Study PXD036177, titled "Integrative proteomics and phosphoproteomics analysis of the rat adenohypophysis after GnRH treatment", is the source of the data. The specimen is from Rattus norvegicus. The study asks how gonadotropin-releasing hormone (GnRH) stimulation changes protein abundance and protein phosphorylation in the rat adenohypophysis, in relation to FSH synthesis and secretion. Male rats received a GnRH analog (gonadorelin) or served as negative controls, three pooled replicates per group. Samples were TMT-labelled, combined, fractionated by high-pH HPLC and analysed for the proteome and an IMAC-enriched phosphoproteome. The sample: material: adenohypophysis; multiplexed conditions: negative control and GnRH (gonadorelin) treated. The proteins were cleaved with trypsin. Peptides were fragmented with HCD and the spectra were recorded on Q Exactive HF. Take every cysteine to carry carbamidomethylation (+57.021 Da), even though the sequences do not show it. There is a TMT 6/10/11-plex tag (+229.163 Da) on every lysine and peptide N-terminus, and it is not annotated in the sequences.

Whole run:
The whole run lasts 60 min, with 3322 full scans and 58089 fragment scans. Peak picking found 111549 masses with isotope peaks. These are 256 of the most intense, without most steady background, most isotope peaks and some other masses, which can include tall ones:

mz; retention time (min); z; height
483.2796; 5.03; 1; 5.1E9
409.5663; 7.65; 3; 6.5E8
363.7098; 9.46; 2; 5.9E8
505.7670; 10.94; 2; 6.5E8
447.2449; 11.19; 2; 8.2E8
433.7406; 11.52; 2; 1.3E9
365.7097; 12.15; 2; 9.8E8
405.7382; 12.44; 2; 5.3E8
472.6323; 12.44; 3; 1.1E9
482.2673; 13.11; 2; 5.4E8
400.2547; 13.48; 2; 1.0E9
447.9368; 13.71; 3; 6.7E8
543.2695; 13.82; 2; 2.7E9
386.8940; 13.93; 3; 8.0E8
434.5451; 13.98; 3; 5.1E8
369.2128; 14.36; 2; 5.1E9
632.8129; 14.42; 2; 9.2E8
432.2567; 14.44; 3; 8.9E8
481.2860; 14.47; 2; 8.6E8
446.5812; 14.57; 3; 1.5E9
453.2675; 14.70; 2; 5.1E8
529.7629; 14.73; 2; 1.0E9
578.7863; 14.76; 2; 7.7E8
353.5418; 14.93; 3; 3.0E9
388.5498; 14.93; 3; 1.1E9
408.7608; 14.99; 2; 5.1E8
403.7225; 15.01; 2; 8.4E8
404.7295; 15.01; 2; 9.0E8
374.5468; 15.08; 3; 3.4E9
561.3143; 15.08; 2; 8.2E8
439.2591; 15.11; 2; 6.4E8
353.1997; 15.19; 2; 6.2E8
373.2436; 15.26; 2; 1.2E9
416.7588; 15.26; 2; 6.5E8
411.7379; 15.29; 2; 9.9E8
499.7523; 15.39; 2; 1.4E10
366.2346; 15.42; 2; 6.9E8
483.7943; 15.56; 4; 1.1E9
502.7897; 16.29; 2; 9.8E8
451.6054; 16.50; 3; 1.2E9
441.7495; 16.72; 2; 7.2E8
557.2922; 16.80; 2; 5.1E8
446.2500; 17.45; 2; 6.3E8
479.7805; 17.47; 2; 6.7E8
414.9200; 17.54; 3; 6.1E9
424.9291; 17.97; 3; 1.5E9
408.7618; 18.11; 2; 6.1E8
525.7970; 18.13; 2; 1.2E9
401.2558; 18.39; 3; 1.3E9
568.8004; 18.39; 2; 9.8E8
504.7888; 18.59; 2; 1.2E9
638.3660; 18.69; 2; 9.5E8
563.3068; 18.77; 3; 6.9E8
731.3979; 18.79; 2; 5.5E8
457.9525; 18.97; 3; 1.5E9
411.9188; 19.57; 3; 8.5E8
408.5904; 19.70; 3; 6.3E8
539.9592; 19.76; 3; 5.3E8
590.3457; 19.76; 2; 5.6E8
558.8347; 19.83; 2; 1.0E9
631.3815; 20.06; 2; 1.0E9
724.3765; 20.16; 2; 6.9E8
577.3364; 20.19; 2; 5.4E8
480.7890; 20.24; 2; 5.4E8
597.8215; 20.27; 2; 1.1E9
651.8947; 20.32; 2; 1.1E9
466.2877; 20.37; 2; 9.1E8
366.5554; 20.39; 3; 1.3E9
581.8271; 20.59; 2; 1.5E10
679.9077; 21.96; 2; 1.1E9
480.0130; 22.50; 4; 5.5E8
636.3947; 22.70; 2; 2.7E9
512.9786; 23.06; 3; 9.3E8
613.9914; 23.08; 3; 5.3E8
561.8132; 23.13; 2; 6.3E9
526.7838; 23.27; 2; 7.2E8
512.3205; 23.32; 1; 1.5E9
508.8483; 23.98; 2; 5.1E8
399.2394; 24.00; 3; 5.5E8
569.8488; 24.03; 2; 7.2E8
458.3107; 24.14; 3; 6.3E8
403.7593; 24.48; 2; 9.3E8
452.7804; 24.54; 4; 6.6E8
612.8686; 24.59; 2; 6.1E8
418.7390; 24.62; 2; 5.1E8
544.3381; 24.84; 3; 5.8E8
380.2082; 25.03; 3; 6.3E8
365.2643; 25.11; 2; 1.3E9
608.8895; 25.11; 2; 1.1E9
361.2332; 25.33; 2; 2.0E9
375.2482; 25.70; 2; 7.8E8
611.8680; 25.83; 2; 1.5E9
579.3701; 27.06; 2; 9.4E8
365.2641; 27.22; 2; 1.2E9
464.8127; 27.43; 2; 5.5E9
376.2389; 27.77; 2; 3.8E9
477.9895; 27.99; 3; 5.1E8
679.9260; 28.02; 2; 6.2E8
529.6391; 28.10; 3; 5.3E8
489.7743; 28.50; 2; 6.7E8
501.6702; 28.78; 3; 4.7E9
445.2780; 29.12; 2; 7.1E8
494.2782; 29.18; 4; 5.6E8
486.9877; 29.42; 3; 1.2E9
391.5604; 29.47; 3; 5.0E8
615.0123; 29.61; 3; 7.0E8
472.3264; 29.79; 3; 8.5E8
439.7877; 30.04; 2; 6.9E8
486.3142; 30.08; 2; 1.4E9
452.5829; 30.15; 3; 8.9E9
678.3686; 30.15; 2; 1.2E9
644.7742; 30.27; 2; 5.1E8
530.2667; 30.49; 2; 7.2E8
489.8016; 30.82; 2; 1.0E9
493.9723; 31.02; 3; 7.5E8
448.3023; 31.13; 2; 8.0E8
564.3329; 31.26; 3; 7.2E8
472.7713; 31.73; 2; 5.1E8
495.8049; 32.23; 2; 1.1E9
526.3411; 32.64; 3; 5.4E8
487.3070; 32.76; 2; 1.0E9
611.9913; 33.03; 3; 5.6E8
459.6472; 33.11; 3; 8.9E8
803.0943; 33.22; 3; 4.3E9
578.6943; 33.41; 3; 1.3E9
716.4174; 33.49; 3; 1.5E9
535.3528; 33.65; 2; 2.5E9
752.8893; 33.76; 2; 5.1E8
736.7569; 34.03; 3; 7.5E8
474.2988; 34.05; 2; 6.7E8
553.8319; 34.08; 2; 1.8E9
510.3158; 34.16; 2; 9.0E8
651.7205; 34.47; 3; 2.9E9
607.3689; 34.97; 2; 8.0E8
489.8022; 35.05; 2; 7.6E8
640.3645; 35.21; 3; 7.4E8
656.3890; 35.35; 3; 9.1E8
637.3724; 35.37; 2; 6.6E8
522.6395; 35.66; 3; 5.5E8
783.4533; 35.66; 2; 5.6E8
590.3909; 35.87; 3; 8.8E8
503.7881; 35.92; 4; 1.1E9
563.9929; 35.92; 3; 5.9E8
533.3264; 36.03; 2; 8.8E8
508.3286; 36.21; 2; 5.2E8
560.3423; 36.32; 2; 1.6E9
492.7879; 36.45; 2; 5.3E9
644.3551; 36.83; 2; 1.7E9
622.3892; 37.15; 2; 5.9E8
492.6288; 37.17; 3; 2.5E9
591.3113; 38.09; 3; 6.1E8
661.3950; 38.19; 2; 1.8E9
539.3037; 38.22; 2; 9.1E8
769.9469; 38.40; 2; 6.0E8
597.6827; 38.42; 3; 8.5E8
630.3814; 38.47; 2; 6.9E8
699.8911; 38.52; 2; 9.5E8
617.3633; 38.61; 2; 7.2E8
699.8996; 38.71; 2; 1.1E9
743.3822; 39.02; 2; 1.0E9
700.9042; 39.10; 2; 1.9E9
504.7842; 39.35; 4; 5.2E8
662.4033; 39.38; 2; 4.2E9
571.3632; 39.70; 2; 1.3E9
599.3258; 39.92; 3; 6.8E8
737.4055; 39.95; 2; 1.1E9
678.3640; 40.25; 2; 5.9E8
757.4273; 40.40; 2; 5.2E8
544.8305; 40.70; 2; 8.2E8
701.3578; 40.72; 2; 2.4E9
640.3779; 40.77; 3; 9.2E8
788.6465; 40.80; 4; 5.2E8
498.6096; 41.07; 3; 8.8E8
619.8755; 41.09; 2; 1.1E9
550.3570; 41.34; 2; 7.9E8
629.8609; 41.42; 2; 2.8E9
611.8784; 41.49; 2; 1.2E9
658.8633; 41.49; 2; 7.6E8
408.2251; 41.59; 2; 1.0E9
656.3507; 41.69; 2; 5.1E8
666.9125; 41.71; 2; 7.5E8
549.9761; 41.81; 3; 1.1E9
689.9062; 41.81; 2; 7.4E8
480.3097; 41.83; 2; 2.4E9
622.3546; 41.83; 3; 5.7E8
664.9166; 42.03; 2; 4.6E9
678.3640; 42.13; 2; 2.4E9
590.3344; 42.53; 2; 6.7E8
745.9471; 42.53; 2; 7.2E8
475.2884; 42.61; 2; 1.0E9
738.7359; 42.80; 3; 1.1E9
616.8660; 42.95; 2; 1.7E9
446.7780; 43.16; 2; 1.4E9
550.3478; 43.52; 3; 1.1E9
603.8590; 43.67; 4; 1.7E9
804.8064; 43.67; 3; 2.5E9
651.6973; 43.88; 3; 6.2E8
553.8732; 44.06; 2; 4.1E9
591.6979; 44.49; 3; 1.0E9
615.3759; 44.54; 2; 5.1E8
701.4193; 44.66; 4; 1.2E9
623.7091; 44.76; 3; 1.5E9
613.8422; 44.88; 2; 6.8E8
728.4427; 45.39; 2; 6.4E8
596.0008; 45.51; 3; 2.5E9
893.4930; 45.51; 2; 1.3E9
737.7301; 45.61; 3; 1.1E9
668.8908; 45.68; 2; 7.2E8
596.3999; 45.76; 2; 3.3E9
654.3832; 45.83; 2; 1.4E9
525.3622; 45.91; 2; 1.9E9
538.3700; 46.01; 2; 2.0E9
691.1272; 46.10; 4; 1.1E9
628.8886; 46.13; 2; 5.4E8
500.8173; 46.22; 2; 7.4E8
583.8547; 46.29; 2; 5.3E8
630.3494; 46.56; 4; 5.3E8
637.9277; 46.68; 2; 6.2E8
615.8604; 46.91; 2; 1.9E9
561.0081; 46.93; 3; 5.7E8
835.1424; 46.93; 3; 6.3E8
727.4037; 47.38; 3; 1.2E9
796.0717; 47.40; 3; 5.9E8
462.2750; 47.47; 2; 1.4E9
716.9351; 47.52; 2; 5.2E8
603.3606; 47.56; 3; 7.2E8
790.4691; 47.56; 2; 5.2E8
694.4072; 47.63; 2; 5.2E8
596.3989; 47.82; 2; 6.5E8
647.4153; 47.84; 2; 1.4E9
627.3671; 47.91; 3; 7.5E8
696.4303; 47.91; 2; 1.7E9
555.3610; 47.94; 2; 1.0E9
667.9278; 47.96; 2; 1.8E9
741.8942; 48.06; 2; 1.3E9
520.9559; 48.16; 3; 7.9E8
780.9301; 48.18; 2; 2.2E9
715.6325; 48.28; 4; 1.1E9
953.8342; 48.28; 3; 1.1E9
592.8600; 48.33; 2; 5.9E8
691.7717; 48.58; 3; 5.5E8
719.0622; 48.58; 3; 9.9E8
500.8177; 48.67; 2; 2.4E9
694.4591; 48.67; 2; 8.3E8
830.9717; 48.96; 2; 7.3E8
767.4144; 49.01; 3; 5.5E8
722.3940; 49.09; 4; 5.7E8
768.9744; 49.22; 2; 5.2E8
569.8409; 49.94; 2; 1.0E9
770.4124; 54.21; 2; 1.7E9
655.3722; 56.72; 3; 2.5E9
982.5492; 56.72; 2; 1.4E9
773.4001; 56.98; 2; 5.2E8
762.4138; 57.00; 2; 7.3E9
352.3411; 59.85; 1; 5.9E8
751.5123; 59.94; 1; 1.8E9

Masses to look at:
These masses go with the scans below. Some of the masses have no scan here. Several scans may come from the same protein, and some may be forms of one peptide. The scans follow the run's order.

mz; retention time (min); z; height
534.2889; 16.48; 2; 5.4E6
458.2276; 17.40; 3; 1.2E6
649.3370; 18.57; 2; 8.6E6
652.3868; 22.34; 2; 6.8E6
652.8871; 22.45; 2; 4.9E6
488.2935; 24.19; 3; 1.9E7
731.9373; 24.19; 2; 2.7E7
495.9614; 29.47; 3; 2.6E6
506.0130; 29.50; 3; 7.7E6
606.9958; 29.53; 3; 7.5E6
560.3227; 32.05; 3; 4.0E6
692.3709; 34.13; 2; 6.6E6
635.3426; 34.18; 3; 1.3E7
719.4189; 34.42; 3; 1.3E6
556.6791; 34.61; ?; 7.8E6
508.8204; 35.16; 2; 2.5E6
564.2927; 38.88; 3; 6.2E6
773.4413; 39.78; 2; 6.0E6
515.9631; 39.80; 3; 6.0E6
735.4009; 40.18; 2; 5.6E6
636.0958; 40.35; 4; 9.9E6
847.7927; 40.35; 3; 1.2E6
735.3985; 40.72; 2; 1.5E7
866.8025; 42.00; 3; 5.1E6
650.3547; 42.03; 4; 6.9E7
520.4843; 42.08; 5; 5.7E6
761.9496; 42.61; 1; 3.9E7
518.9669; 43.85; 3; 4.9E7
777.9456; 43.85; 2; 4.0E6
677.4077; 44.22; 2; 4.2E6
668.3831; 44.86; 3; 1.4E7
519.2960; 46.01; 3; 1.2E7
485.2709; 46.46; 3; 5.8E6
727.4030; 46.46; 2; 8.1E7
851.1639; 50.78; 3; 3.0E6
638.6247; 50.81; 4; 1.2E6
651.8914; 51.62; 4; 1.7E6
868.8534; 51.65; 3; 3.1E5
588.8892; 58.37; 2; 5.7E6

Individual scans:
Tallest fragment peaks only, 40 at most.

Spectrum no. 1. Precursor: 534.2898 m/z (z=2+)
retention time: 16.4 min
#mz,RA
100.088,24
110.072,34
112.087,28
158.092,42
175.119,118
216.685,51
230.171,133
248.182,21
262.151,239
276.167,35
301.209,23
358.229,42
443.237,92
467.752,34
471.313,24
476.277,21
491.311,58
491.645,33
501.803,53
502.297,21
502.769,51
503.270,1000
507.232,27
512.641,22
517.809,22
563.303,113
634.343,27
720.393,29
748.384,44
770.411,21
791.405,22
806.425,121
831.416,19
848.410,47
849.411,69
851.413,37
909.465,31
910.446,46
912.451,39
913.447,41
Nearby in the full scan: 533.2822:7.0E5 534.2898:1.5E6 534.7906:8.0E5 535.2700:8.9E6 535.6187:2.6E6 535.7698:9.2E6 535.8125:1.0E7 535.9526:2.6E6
Best match: QLYGDSR (prob. 0.90)
Assigned peaks:
m/z 175.119: y1+
m/z 262.151: y2+
m/z 358.229: b1+
m/z 471.313: b2+
m/z 806.425: b5+
m/z 158.092: y1-NH3+
m/z 112.087: imm R-NH3
m/z 230.171: whole tag

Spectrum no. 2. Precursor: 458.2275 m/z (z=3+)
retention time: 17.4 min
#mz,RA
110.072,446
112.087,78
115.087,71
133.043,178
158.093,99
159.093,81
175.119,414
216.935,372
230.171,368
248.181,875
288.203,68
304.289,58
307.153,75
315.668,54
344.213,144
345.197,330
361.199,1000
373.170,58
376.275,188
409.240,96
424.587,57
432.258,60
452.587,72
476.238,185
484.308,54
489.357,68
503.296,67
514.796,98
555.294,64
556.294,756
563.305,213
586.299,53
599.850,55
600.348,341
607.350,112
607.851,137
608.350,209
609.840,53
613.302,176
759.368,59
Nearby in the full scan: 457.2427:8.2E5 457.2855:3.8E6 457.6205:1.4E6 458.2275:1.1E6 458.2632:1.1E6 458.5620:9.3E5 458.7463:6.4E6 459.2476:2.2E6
Best match: N[Deamidated]MHCPASGIR (prob. 0.95)
Assigned peaks:
m/z 175.119: y1+
m/z 288.203: y2+
m/z 432.258: y4+
m/z 503.296: y5+
m/z 600.348: y6+
m/z 345.197: b1+
m/z 476.238: b2+
m/z 613.302: b3+
m/z 307.153: b3++
m/z 158.093: y1-NH3+
m/z 110.072: imm H
m/z 112.087: imm R-NH3
m/z 133.043: imm C(cam)
m/z 230.171: whole tag

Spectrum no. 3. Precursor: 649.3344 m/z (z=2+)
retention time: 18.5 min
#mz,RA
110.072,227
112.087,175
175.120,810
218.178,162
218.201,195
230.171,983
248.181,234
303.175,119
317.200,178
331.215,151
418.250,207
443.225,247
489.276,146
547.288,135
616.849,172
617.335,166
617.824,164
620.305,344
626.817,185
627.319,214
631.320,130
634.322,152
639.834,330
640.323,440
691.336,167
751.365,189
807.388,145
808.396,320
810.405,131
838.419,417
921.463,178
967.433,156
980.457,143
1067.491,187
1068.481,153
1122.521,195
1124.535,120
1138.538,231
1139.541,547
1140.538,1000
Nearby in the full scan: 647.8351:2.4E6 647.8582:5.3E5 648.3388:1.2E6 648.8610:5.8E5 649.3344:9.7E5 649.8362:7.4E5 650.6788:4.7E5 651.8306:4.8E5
Best match: TSESGFPSTR (prob. 0.99)
Assigned peaks:
m/z 175.120: y1+
m/z 751.365: y7+
m/z 967.433: y9+
m/z 331.215: b1+
m/z 418.250: b2+
m/z 547.288: b3+
m/z 634.322: b4+
m/z 691.336: b5+
m/z 838.419: b6+
m/z 443.225: y4-NH3+
m/z 640.323: p-H2O++
m/z 112.087: imm R-NH3
m/z 230.171: whole tag

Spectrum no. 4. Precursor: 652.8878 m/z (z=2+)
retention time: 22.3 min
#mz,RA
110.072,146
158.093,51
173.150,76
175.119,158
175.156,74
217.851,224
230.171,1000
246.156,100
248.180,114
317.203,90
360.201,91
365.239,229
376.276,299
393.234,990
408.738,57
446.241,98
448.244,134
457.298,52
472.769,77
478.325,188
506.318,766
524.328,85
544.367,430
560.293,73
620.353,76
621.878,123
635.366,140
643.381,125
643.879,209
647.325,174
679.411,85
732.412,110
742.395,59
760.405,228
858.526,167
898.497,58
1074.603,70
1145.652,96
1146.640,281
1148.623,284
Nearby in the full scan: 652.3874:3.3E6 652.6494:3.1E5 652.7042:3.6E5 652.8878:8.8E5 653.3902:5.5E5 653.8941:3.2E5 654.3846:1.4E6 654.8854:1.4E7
Best match: SENSLPAK selected as M+1 (prob. 0.99)
Assigned peaks:
m/z 376.276: y1+
m/z 544.367: y3+
m/z 858.526: y6+
m/z 317.203: b1+
m/z 560.293: b3+
m/z 647.325: b4+
m/z 760.405: b5+
m/z 742.395: b5-H2O+
m/z 732.412: a5+
m/z 643.381: p-H2O++
m/z 643.879: p-NH3++
m/z 230.171: whole tag

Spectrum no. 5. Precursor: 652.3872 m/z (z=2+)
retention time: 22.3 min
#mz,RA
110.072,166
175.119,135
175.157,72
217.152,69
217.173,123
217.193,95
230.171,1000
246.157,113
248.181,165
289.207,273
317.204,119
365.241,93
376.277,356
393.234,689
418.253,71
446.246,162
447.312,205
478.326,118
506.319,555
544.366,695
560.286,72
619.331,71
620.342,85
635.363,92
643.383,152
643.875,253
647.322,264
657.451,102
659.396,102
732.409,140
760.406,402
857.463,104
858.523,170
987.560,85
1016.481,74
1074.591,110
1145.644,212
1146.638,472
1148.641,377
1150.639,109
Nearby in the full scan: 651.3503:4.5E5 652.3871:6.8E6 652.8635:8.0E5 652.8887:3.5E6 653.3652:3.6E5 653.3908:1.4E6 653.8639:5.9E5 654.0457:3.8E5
Best match: SENSLPAK (prob. 0.99)
Assigned peaks:
m/z 376.277: y1+
m/z 447.312: y2+
m/z 544.366: y3+
m/z 657.451: y4+
m/z 858.523: y6+
m/z 987.560: y7+
m/z 317.204: b1+
m/z 446.246: b2+
m/z 560.286: b3+
m/z 647.322: b4+
m/z 760.406: b5+
m/z 857.463: b6+
m/z 289.207: a1+
m/z 418.253: a2+
m/z 619.331: a4+
m/z 732.409: a5+
m/z 643.383: p-H2O++
m/z 643.875: p-NH3++
m/z 230.171: whole tag

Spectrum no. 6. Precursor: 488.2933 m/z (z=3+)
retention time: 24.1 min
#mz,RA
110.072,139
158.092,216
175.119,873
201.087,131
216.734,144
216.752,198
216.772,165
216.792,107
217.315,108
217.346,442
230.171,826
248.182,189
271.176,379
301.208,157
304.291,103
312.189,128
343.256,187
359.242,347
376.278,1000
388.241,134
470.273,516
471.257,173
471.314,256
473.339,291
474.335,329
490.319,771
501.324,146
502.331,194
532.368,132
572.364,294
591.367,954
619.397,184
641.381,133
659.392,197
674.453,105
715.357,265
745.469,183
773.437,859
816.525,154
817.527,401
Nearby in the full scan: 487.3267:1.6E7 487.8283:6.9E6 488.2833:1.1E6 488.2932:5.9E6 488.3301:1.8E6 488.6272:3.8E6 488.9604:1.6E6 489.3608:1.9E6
Best match: IQTSNVTNK (prob. 0.99)
Assigned peaks:
m/z 376.278: y1+
m/z 490.319: y2+
m/z 591.367: y3+
m/z 343.256: b1+
m/z 471.314: b2+
m/z 572.364: b3+
m/z 659.392: b4+
m/z 773.437: b5+
m/z 641.381: b4-H2O+
m/z 230.171: whole tag

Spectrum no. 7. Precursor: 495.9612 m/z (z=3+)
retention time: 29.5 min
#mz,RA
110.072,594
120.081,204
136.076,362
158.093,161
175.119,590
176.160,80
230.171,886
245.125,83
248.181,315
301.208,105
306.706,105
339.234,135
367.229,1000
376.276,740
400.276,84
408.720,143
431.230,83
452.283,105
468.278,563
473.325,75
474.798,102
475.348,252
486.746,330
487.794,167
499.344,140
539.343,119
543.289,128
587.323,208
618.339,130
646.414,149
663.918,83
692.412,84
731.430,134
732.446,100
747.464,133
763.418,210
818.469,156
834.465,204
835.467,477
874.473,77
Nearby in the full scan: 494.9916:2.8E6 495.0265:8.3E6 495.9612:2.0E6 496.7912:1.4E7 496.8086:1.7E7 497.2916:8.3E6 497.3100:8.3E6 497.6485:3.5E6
Best match: EIDISSHVK (prob. 0.99)
Assigned peaks:
m/z 376.276: y1+
m/z 475.348: y2+
m/z 306.706: y3++
m/z 587.323: b3+
m/z 874.473: b6+
m/z 110.072: imm H
m/z 230.171: whole tag

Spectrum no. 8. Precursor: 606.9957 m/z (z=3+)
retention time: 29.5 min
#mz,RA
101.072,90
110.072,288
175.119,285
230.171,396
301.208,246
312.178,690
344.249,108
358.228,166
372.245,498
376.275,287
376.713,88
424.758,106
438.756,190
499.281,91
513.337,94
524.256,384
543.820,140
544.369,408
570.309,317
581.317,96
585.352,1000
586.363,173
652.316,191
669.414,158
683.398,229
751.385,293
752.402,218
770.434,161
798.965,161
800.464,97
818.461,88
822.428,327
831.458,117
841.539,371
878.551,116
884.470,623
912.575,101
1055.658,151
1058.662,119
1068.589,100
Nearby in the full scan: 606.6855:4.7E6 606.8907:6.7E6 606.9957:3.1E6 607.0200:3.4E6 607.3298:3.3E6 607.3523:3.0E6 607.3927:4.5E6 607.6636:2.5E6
Best match: QPDLSNIAVQPDHR (prob. 0.99)
Assigned peaks:
m/z 175.119: y1+
m/z 312.178: y2+
m/z 524.256: y4+
m/z 652.316: y5+
m/z 751.385: y6+
m/z 822.428: y7+
m/z 358.228: b1+
m/z 570.309: b3+
m/z 683.398: b4+
m/z 884.470: b6+
m/z 1068.589: b8+
m/z 101.072: imm Q
m/z 110.072: imm H
m/z 230.171: whole tag

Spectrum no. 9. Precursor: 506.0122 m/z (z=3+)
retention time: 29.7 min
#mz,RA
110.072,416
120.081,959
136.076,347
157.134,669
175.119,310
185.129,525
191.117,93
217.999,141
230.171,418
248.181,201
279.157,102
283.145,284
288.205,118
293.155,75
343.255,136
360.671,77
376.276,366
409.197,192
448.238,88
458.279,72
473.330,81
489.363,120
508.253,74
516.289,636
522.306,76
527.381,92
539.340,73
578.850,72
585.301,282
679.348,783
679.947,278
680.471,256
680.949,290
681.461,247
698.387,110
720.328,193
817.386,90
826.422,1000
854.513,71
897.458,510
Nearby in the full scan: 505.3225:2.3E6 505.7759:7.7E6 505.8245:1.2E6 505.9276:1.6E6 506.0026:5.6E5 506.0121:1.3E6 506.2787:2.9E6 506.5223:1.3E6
Best match: unassigned
Several fragments fit a peptide of similar m/z: MSHLPPDFEGR (3+, m/z 505.59): y1+ 175.119, y4+ 508.253, b3+ 585.301, b4+ 698.387, y6+ 720.328, y7+ 817.386

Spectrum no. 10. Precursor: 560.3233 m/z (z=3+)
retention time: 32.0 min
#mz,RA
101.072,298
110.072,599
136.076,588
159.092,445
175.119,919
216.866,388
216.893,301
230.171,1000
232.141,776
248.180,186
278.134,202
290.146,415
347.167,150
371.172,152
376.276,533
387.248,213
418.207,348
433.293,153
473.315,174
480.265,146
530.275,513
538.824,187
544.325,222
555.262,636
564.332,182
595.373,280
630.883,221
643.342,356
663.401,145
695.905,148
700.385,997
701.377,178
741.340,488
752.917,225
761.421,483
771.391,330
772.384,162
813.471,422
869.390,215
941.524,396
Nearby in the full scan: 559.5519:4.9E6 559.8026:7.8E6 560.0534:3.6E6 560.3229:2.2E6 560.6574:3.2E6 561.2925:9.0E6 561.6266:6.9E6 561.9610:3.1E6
Best match: KGEVGFLAEDR (prob. 0.99)
Assigned peaks:
m/z 175.119: y1+
m/z 290.146: y2+
m/z 387.248: b3++
m/z 538.824: b6++
m/z 595.373: b7++
m/z 630.883: b8++
m/z 752.917: b10++
m/z 230.171: whole tag

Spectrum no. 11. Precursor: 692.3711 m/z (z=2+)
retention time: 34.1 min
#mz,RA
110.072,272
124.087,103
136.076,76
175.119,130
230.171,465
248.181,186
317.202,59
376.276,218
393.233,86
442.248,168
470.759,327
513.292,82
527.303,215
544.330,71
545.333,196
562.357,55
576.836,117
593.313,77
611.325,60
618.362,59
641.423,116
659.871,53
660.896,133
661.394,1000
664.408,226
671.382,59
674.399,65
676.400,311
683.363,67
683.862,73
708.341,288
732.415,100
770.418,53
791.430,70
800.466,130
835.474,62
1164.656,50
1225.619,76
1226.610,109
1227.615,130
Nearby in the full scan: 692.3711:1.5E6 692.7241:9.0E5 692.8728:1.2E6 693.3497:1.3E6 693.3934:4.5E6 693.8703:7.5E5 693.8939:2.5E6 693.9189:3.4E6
Best match: SFEN[Deamidated]NWK (prob. 0.99)
Assigned peaks:
m/z 376.276: y1+
m/z 562.357: y2+
m/z 676.400: y3+
m/z 791.430: y4+
m/z 317.202: b1+
m/z 593.313: b3+
m/z 708.341: b4+
m/z 545.333: y2-NH3+
m/z 683.363: p-H2O++
m/z 683.862: p-NH3++
m/z 230.171: whole tag

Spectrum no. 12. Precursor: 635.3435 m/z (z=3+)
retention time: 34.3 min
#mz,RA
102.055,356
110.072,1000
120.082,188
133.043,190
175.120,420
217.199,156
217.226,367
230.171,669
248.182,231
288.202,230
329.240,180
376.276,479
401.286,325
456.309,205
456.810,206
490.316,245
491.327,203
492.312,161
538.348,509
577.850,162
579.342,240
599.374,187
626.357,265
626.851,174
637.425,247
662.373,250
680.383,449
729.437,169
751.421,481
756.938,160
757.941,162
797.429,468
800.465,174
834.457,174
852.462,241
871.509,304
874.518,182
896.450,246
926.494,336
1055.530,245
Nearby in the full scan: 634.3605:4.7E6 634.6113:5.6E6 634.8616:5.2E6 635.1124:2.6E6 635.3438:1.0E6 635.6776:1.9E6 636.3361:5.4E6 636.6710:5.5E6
Best match: not identified

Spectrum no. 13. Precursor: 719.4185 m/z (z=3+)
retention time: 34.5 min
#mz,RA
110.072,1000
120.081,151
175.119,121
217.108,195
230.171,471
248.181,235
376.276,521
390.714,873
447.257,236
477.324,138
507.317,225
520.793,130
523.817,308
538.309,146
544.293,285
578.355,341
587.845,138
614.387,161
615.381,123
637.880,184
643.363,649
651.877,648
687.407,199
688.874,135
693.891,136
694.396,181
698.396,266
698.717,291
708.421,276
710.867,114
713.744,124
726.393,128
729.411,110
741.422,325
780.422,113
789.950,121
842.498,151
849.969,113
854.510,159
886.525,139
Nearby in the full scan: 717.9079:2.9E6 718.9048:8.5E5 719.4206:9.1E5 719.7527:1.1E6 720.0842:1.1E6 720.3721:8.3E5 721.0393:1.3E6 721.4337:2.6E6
Best match: KVTGSDAGQLYAMK (prob. 0.99)
Assigned peaks:
m/z 376.276: y1+
m/z 507.317: y2+
m/z 578.355: y3+
m/z 741.422: y4+
m/z 854.510: y5+
m/z 523.817: b6++
m/z 587.845: b8++
m/z 651.877: b9++
m/z 708.421: b10++
m/z 789.950: b11++
m/z 643.363: b9-NH3++
m/z 713.744: p-NH3+++
m/z 230.171: whole tag
Further peaks fit a co-eluting peptide: GGAEVHIFAPDVPQM[Oxidation]HVIDHTK (4+, m/z 718.89): y2+ 477.324, b4+ 544.293, y3+ 614.387, y4+ 729.411, b6+ 780.422, y5+ 842.498

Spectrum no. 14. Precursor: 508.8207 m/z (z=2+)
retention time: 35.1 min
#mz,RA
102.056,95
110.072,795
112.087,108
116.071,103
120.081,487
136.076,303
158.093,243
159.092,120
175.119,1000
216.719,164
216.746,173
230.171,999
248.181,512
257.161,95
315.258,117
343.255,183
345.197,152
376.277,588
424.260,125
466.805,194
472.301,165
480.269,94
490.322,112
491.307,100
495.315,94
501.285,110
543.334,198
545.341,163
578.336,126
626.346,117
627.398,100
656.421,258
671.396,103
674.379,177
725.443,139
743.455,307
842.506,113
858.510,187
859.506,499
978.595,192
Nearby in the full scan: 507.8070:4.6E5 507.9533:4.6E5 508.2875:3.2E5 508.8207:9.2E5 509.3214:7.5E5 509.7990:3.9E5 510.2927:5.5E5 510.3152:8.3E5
Best match: LEALSVR (prob. 0.99)
Assigned peaks:
m/z 175.119: y1+
m/z 545.341: y5+
m/z 674.379: y6+
m/z 343.255: b1+
m/z 472.301: b2+
m/z 543.334: b3+
m/z 656.421: b4+
m/z 743.455: b5+
m/z 158.093: y1-NH3+
m/z 257.161: y2-NH3+
m/z 725.443: b5-H2O+
m/z 315.258: a1+
m/z 102.056: imm E
m/z 112.087: imm R-NH3
m/z 230.171: whole tag

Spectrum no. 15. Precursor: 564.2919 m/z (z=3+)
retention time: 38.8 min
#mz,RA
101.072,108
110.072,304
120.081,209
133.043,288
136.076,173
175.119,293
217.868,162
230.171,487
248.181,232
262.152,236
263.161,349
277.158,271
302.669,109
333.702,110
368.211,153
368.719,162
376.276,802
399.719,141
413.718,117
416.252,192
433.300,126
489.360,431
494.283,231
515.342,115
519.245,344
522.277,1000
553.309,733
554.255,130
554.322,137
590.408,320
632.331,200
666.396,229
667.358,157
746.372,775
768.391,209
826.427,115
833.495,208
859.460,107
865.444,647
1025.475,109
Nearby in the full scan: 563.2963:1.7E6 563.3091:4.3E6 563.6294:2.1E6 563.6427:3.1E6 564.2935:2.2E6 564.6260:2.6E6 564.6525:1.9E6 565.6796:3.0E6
Best match: WHLCPTLYESR (prob. 0.99)
Assigned peaks:
m/z 175.119: y1+
m/z 262.152: y2+
m/z 554.255: y4+
m/z 768.391: y6+
m/z 865.444: y7+
m/z 1025.475: y8+
m/z 416.252: b1+
m/z 553.309: b2+
m/z 277.158: b2++
m/z 666.396: b3+
m/z 333.702: b3++
m/z 826.427: b4+
m/z 413.718: b4++
m/z 110.072: imm H
m/z 133.043: imm C(cam)
m/z 136.076: imm Y
m/z 230.171: whole tag

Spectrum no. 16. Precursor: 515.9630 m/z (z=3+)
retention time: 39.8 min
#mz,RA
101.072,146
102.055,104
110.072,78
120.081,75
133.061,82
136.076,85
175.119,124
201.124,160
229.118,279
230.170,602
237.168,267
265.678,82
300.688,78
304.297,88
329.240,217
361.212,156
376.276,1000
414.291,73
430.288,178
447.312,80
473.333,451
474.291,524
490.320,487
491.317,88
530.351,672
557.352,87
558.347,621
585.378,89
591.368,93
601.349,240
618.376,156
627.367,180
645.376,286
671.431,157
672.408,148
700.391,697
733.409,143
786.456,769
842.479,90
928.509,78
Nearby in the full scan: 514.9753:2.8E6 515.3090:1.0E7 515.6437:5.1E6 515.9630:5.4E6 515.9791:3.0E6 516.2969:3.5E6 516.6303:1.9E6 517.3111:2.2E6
Best match: MLPEIDQNK (prob. 0.99)
Assigned peaks:
m/z 376.276: y1+
m/z 490.320: y2+
m/z 618.376: y3+
m/z 733.409: y4+
m/z 361.212: b1+
m/z 474.291: b2+
m/z 700.391: b4+
m/z 928.509: b6+
m/z 601.349: y3-NH3+
m/z 101.072: imm Q
m/z 102.055: imm E
m/z 230.170: whole tag

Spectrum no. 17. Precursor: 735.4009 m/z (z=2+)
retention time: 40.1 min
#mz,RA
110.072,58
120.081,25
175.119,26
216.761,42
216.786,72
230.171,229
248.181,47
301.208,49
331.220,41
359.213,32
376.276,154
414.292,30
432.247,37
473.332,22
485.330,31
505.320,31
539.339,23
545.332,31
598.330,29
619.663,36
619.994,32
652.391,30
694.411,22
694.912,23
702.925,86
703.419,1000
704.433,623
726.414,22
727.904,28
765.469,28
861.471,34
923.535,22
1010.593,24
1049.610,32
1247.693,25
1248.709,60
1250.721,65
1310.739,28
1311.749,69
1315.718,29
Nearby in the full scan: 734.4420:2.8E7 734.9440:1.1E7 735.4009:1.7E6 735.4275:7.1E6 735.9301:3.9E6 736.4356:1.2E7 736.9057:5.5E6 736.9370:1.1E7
Best match: AMLWM[Oxidation]SEK (prob. 0.90)
Assigned peaks:
m/z 376.276: y1+
m/z 505.320: y2+
m/z 301.208: b1+
m/z 432.247: b2+
m/z 545.332: b3+
m/z 861.471: y5-CH4SO+
m/z 230.171: whole tag

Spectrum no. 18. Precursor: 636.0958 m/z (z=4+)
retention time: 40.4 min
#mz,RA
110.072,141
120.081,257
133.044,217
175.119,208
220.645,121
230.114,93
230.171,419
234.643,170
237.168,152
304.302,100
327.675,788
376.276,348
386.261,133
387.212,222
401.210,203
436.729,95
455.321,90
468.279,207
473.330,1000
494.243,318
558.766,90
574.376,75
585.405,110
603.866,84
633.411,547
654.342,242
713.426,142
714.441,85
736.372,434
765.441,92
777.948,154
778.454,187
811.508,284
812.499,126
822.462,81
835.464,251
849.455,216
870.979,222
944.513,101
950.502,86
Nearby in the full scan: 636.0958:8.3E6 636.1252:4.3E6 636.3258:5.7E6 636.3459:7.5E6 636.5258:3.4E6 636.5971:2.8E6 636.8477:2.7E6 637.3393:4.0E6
Best match: THADFADECPKPELLAIR (prob. 0.99)
Assigned peaks:
m/z 175.119: y1+
m/z 585.405: y5+
m/z 811.508: y7+
m/z 633.411: y9++
m/z 713.426: y10++
m/z 777.948: y11++
m/z 835.464: y12++
m/z 870.979: y13++
m/z 944.513: y14++
m/z 468.279: b2+
m/z 234.643: b2++
m/z 654.342: b4+
m/z 327.675: b4++
m/z 401.210: b5++
m/z 436.729: b6++
m/z 494.243: b7++
m/z 558.766: b8++
m/z 455.321: int(PK)
m/z 110.072: imm H
m/z 120.081: imm F
m/z 133.044: imm C(cam)
m/z 230.171: whole tag
m/z 778.454: y11++ 13C

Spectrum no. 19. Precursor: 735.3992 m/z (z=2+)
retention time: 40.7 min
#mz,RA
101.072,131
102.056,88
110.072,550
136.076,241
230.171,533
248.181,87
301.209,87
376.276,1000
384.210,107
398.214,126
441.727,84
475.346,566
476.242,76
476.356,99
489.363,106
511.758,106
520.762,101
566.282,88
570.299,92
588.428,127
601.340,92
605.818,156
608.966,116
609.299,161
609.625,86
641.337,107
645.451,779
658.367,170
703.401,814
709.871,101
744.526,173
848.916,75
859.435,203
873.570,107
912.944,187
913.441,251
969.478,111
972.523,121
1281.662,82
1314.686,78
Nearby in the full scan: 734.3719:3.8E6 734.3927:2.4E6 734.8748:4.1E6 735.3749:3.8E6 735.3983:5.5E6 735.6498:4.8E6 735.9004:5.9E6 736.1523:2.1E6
Best match: AMLWM[Oxidation]SEK (prob. 0.60) or AM[Oxidation]LWMSEK (prob. 0.30)
Assigned peaks (first sequence):
m/z 376.276: y1+
m/z 301.209: b1+
m/z 703.401: p-CH4SO++
m/z 102.056: imm E
m/z 230.171: whole tag

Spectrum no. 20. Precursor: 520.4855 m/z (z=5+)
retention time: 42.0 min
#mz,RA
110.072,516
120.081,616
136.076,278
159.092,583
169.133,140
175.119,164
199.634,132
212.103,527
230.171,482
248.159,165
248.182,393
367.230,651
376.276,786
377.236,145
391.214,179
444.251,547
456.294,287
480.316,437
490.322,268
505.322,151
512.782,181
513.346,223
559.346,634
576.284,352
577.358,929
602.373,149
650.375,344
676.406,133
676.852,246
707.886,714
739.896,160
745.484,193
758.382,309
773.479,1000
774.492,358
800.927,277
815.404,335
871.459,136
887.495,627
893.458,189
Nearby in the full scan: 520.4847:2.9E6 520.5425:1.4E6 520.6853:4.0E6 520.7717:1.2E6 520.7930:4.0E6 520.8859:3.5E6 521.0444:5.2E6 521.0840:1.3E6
Best match: FLSPVVPNYDNVHPNYHK (prob. 0.99)
Assigned peaks:
m/z 376.276: y1+
m/z 676.406: y3+
m/z 887.495: y5+
m/z 444.251: y5++
m/z 512.782: y6++
m/z 676.852: y9++
m/z 758.382: y10++
m/z 815.404: y11++
m/z 576.284: y12+++
m/z 377.236: b1+
m/z 490.322: b2+
m/z 577.358: b3+
m/z 773.479: b5+
m/z 559.346: b3-H2O+
m/z 745.484: a5+
m/z 212.103: int(PN)
m/z 110.072: imm H
m/z 120.081: imm F
m/z 136.076: imm Y
m/z 230.171: whole tag

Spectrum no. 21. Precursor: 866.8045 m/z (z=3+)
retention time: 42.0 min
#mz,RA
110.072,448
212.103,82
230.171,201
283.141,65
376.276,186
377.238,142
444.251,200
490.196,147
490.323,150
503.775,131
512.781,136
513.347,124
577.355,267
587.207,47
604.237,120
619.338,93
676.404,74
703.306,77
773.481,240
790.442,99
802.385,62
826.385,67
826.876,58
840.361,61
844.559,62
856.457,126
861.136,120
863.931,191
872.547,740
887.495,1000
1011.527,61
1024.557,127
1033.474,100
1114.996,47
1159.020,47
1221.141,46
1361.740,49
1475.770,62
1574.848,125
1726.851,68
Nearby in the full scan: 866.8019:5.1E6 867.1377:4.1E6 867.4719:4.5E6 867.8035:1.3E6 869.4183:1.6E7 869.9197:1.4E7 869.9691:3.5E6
Same neutral mass as scan 20, in a different charge state and at about the same time. Recurring here: scan 20's b2+, b3+, b5+, y1+, y3+, y5+, y5++ and y6++.
Best match: FLSPVVPNYDNVHPNYHK (prob. 0.99)
Assigned peaks:
m/z 376.276: y1+
m/z 676.404: y3+
m/z 790.442: y4+
m/z 887.495: y5+
m/z 444.251: y5++
m/z 1024.557: y6+
m/z 512.781: y6++
m/z 619.338: y8++
m/z 1726.851: y12+
m/z 863.931: y12++
m/z 1011.527: y15++
m/z 377.238: b1+
m/z 490.323: b2+
m/z 577.355: b3+
m/z 773.481: b5+
m/z 872.547: b6+
m/z 1361.740: b10+
m/z 1475.770: b11+
m/z 1574.848: b12+
m/z 856.457: b13++
m/z 861.136: p-NH3+++
m/z 212.103: int(PN)
m/z 490.196: int(PNYD)
m/z 604.237: int(PNYDN)
m/z 703.306: int(PNYDNV)
m/z 110.072: imm H
m/z 230.171: whole tag

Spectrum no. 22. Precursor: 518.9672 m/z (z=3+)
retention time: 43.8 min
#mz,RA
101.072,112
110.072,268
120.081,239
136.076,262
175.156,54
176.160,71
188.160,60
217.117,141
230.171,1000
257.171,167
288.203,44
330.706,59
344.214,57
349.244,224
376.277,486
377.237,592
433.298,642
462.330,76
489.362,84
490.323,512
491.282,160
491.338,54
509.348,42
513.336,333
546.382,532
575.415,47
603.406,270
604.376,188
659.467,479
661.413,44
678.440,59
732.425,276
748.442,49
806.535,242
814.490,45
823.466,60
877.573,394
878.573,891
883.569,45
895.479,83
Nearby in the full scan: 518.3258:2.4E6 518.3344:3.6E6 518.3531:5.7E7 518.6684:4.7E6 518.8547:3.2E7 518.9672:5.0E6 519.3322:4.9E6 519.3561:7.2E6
Best match: NFIQYFHK (prob. 0.99)
Assigned peaks:
m/z 376.277: y1+
m/z 513.336: y2+
m/z 257.171: y2++
m/z 330.706: y3++
m/z 823.466: y4+
m/z 344.214: b1+
m/z 491.282: b2+
m/z 732.425: b4+
m/z 101.072: imm Q
m/z 110.072: imm H
m/z 120.081: imm F
m/z 136.076: imm Y
m/z 230.171: whole tag

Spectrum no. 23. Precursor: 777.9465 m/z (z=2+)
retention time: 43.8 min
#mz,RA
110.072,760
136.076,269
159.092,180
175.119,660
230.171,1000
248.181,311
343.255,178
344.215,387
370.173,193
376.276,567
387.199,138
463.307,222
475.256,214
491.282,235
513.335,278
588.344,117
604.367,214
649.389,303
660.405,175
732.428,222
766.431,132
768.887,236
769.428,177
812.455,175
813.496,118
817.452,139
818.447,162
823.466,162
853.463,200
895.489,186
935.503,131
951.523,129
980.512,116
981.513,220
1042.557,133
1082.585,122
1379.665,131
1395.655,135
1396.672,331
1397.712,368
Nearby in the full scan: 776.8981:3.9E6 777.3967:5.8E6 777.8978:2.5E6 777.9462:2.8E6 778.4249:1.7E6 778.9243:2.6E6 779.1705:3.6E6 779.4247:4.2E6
The same neutral mass as scan 22, at another charge and at about the same time. The peaks in common include scan 22's b1+, b2+, b4+, y1+, y2+ and y4+.
Best match: NFIQYFHK (prob. 0.99)
Assigned peaks:
m/z 376.276: y1+
m/z 513.335: y2+
m/z 660.405: y3+
m/z 823.466: y4+
m/z 951.523: y5+
m/z 344.215: b1+
m/z 491.282: b2+
m/z 604.367: b3+
m/z 732.428: b4+
m/z 895.489: b5+
m/z 1042.557: b6+
m/z 769.428: p-NH3++
m/z 110.072: imm H
m/z 136.076: imm Y
m/z 230.171: whole tag

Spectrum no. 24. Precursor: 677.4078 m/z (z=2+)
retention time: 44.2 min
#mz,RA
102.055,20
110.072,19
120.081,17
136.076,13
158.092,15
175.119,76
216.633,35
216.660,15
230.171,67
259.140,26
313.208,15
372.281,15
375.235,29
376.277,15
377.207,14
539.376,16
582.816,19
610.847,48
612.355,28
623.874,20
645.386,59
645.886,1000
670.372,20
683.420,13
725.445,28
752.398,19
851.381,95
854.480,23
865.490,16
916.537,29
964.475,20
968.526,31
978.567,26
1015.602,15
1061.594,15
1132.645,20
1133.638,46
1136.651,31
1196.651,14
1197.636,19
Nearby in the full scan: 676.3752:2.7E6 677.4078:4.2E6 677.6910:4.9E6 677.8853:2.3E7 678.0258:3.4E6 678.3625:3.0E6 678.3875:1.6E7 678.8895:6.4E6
Best match: VNLN[Deamidated]QIPLGR (prob. 0.20) or VN[Deamidated]LNQIPLGR (prob. 0.20) or other (prob. 0.60)
Assigned peaks (first sequence):
m/z 175.119: y1+
m/z 683.420: y6+
m/z 158.092: y1-NH3+
m/z 230.171: whole tag

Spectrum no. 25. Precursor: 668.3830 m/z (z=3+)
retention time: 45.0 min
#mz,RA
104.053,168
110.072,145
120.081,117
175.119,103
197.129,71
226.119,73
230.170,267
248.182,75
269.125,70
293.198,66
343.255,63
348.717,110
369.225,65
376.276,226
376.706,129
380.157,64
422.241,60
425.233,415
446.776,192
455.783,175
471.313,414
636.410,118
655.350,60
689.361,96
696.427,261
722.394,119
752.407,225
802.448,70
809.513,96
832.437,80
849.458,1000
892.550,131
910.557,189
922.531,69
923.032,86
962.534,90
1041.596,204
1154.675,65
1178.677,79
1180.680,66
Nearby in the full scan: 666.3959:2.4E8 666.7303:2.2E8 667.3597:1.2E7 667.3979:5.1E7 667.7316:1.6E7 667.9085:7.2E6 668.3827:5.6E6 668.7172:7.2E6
Best match: LQPQITMIPPSAQPPR (prob. 0.99)
Assigned peaks:
m/z 175.119: y1+
m/z 369.225: y3+
m/z 655.350: y6+
m/z 752.407: y7+
m/z 376.706: y7++
m/z 849.458: y8+
m/z 425.233: y8++
m/z 962.534: y9+
m/z 343.255: b1+
m/z 471.313: b2+
m/z 696.427: b4+
m/z 809.513: b5+
m/z 910.557: b6+
m/z 1041.596: b7+
m/z 1154.675: b8+
m/z 832.437: y8-NH3+
m/z 892.550: b6-H2O+
m/z 226.119: int(QP)
m/z 104.053: imm M
m/z 230.170: whole tag

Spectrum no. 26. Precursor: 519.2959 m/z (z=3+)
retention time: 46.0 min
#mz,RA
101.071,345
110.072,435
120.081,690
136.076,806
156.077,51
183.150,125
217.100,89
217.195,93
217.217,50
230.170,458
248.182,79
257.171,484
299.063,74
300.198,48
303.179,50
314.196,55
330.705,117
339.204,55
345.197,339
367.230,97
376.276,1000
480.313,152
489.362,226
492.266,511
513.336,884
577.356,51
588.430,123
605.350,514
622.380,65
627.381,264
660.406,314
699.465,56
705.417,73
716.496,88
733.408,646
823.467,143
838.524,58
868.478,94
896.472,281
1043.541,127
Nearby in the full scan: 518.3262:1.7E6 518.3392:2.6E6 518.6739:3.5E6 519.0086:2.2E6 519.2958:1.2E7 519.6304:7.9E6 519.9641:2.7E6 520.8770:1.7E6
Against scan 22, this peptide measures about 0.99 Da heavier. The peaks in common include scan 22's y1+, y2+, y2++, y3++ and y4+. Shifted by that mass: that scan's b1+ to 345.197, b2+ to 492.266, b4+ to 733.408.
Best match: N[Deamidated]FIQYFHK (prob. 0.99)
Assigned peaks:
m/z 376.276: y1+
m/z 513.336: y2+
m/z 257.171: y2++
m/z 660.406: y3+
m/z 330.705: y3++
m/z 823.467: y4+
m/z 345.197: b1+
m/z 492.266: b2+
m/z 605.350: b3+
m/z 733.408: b4+
m/z 896.472: b5+
m/z 1043.541: b6+
m/z 577.356: a3+
m/z 705.417: a4+
m/z 868.478: a5+
m/z 101.071: imm Q
m/z 110.072: imm H
m/z 120.081: imm F
m/z 136.076: imm Y
m/z 230.170: whole tag

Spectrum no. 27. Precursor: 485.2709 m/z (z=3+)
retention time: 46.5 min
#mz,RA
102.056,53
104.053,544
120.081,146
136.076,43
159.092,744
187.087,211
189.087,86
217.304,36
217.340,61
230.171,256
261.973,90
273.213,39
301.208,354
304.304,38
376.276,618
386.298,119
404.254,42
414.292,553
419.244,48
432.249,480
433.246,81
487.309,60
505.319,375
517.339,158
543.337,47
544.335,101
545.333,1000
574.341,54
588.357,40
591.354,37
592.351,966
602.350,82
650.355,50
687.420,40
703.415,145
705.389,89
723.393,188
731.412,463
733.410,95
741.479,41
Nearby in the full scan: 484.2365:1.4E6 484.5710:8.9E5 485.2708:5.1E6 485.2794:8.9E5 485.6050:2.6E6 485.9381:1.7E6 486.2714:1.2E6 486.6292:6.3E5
Compared with scan 17, this peptide measures about 16.00 Da lighter. Shared peaks include scan 17's b1+, b2+, b3+, y1+ and y2+.
Best match: AMLWMSEK (prob. 0.99)
Assigned peaks:
m/z 376.276: y1+
m/z 505.319: y2+
m/z 592.351: y3+
m/z 723.393: y4+
m/z 301.208: b1+
m/z 432.249: b2+
m/z 545.333: b3+
m/z 731.412: b4+
m/z 487.309: y2-H2O+
m/z 574.341: y3-H2O+
m/z 273.213: a1+
m/z 404.254: a2+
m/z 517.339: a3+
m/z 703.415: a4+
m/z 102.056: imm E
m/z 104.053: imm M
m/z 159.092: imm W
m/z 230.171: whole tag

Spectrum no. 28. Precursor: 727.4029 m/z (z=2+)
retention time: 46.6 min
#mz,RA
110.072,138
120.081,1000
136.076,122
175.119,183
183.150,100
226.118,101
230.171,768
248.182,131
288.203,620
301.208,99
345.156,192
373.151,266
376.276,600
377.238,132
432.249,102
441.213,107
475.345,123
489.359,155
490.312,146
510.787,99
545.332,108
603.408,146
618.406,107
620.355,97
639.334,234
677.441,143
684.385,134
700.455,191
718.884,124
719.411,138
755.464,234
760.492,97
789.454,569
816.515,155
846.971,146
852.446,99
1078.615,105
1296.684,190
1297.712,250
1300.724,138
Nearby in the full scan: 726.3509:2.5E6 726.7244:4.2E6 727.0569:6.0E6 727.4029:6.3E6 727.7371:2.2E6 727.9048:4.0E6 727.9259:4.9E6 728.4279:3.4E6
The same neutral mass as scan 27, in a different charge state and at about the same time. Recurring here: scan 27's b1+, b2+, b3+ and y1+.
Best match: AMLWMSEK (prob. 0.90)
Assigned peaks:
m/z 376.276: y1+
m/z 301.208: b1+
m/z 432.249: b2+
m/z 545.332: b3+
m/z 718.884: p-NH3++
m/z 230.171: whole tag
Further peaks fit a co-eluting peptide: FFDNVINK (2+, m/z 727.93): b3+ 639.334, y5+ 816.515, b5+ 852.446, y7+ 1078.615

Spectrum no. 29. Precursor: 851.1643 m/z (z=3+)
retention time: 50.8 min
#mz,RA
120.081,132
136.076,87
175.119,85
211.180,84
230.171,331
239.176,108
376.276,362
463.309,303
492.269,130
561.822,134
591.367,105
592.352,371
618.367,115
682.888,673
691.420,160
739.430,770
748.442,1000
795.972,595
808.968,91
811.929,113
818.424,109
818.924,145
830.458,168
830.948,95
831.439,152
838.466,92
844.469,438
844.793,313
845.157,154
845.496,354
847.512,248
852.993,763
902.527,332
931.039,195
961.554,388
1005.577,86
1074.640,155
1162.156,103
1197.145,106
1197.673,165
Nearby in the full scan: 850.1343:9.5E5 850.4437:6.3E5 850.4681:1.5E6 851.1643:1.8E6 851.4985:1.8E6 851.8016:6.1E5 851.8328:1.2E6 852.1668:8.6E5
Best match: FDKLCLELLNVGVESK (prob. 0.99)
Assigned peaks:
m/z 376.276: y1+
m/z 463.309: y2+
m/z 592.352: y3+
m/z 691.420: y4+
m/z 748.442: y5+
m/z 847.512: y6+
m/z 961.554: y7+
m/z 1074.640: y8+
m/z 492.269: b2+
m/z 561.822: b5++
m/z 618.367: b6++
m/z 682.888: b7++
m/z 739.430: b8++
m/z 795.972: b9++
m/z 852.993: b10++
m/z 902.527: b11++
m/z 931.039: b12++
m/z 845.157: p-H2O+++
m/z 845.496: p-NH3+++
m/z 120.081: imm F
m/z 230.171: whole tag

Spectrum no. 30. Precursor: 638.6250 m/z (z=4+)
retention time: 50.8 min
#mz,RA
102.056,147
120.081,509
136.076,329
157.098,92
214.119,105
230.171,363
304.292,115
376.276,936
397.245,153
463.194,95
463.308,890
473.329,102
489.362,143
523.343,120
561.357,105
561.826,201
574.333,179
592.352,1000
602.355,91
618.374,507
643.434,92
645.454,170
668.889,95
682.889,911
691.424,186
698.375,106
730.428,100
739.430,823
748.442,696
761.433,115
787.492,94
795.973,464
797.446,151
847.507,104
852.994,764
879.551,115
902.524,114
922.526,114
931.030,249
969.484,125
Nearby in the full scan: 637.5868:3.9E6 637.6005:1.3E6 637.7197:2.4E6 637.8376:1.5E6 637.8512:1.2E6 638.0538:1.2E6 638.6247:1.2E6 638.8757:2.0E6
The same neutral mass as scan 29, in a different charge state and at about the same time. The peaks in common include that scan's b11++, b12++, y1+, y2+, y3+, y4+, y5+ and y6+.
Best match: FDKLCLELLNVGVESK (prob. 0.99)
Assigned peaks:
m/z 376.276: y1+
m/z 463.308: y2+
m/z 592.352: y3+
m/z 691.424: y4+
m/z 748.442: y5+
m/z 847.507: y6+
m/z 561.826: b5++
m/z 682.889: b7++
m/z 739.430: b8++
m/z 795.973: b9++
m/z 852.994: b10++
m/z 902.524: b11++
m/z 931.030: b12++
m/z 730.428: y5-H2O+
m/z 922.526: b12-NH3++
m/z 157.098: int(VG)
m/z 214.119: int(NV)
m/z 102.056: imm E
m/z 120.081: imm F
m/z 230.171: whole tag

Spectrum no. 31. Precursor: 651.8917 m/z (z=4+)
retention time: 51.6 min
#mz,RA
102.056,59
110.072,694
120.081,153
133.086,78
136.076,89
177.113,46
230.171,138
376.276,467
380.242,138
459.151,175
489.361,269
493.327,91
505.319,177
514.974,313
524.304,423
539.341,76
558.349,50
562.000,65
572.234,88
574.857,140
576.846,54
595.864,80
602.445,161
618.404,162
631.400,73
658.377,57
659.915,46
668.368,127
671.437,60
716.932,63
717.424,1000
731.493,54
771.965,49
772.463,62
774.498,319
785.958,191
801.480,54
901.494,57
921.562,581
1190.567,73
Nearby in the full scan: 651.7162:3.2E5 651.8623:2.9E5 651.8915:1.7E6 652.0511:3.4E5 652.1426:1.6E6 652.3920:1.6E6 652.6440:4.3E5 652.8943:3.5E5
Best match: GKDILYIGDHIFGDILK (prob. 0.99)
Assigned peaks:
m/z 376.276: y1+
m/z 489.361: y2+
m/z 602.445: y3+
m/z 774.498: y5+
m/z 921.562: y6+
m/z 380.242: b3++
m/z 493.327: b5++
m/z 574.857: b6++
m/z 631.400: b7++
m/z 659.915: b8++
m/z 717.424: b9++
m/z 785.958: b10++
m/z 524.304: b10+++
m/z 562.000: b11+++
m/z 668.368: b14+++
m/z 110.072: imm H
m/z 120.081: imm F
m/z 136.076: imm Y
m/z 230.171: whole tag

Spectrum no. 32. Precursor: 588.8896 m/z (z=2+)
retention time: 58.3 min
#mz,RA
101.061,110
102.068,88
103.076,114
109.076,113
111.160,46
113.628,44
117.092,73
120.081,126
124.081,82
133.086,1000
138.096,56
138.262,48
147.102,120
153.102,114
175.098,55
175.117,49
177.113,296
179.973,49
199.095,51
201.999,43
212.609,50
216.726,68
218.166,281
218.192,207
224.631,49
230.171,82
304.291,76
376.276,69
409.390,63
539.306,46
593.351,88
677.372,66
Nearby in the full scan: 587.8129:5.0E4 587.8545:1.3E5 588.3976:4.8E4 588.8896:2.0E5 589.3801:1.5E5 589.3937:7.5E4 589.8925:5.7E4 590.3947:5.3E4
Best match: unassigned

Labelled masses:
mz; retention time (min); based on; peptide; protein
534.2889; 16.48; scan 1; QLYGDSR; Ccm2
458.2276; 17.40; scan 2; N[Deamidated]MHCPASGIR; Spryd7
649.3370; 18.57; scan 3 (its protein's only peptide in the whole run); TSESGFPSTR; F11 (rests on one peptide)
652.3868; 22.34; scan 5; SENSLPAK; Gigyf2
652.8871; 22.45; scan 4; SENSLPAK selected as M+1; Gigyf2
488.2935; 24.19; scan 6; IQTSNVTNK; Raly
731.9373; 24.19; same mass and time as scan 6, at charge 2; IQTSNVTNK; Raly
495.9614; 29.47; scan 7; EIDISSHVK; Rps6ka2
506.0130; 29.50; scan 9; no label; -
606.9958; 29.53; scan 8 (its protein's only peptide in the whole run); QPDLSNIAVQPDHR; Mgat1 (rests on one peptide)
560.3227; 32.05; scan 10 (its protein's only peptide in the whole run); KGEVGFLAEDR; Ighmbp2 (rests on one peptide)
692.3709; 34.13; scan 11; SFEN[Deamidated]NWK; Pfkl
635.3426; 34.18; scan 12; no label; -
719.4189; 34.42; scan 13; KVTGSDAGQLYAMK; Rps6ka2
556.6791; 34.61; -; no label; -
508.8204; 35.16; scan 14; LEALSVR; Ranbp1
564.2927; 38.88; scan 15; WHLCPTLYESR; Bles03
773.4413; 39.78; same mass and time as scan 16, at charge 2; MLPEIDQNK; Eif4g2
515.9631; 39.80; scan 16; MLPEIDQNK; Eif4g2
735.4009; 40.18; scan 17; AMLWM[Oxidation]SEK; Pfkl
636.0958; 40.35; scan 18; THADFADECPKPELLAIR; Ranbp1
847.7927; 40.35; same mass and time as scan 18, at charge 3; THADFADECPKPELLAIR; Ranbp1
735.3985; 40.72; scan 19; AMLWM[Oxidation]SEK (site uncertain); Pfkl
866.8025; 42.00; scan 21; FLSPVVPNYDNVHPNYHK; Eif3l
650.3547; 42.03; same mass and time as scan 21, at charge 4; FLSPVVPNYDNVHPNYHK; Eif3l
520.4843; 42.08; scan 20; FLSPVVPNYDNVHPNYHK; Eif3l
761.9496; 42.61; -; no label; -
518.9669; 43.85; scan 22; NFIQYFHK; Eif3l
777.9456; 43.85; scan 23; NFIQYFHK; Eif3l
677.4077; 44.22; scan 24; VNLN[Deamidated]QIPLGR (only a guess); Spryd7, if the peptide is right
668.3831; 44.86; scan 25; LQPQITMIPPSAQPPR; Eif4g2
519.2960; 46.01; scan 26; N[Deamidated]FIQYFHK; Eif3l
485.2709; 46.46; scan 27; AMLWMSEK; Pfkl
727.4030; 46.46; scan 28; AMLWMSEK; Pfkl
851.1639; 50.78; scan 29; FDKLCLELLNVGVESK; Eif4g2
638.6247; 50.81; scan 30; FDKLCLELLNVGVESK; Eif4g2
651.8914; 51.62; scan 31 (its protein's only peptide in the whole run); GKDILYIGDHIFGDILK; Nt5c2 (rests on one peptide)
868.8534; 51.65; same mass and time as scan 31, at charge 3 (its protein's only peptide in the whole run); GKDILYIGDHIFGDILK; Nt5c2 (rests on one peptide)
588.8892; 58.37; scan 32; no label; -

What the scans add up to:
- Scans 7 and 13: 2 peptides of Ribosomal protein S6 kinase (Rps6ka2, A0A8I6AWJ2). These scans cover residues 69-77 and 107-120 of its 762 residues.
- Scans 11, 17, 19, 27 and 28: 2 peptides of ATP-dependent 6-phosphofructokinase, liver type (Pfkl, P30835). These scans cover residues 377-383 and 682-689 of its 780 residues.
- Scans 14 and 18: 2 peptides of RAN binding protein 1 (Ranbp1, D4A2G9). These scans cover residues 140-157 and 199-205 of its 219 residues.
- Scans 16, 25, 29 and 30: 3 peptides of Eukaryotic translation initiation factor 4 gamma 2 (Eif4g2, A0ABZ3NNC4). These scans cover residues 93-108, 489-504 and 703-711 of its 906 residues.
- Scans 20, 21, 22, 23 and 26: 2 peptides of Eukaryotic translation initiation factor 3 subunit L (Eif3l, A0A8I5ZLD0). These scans cover residues 111-118 and 477-494 of its 621 residues.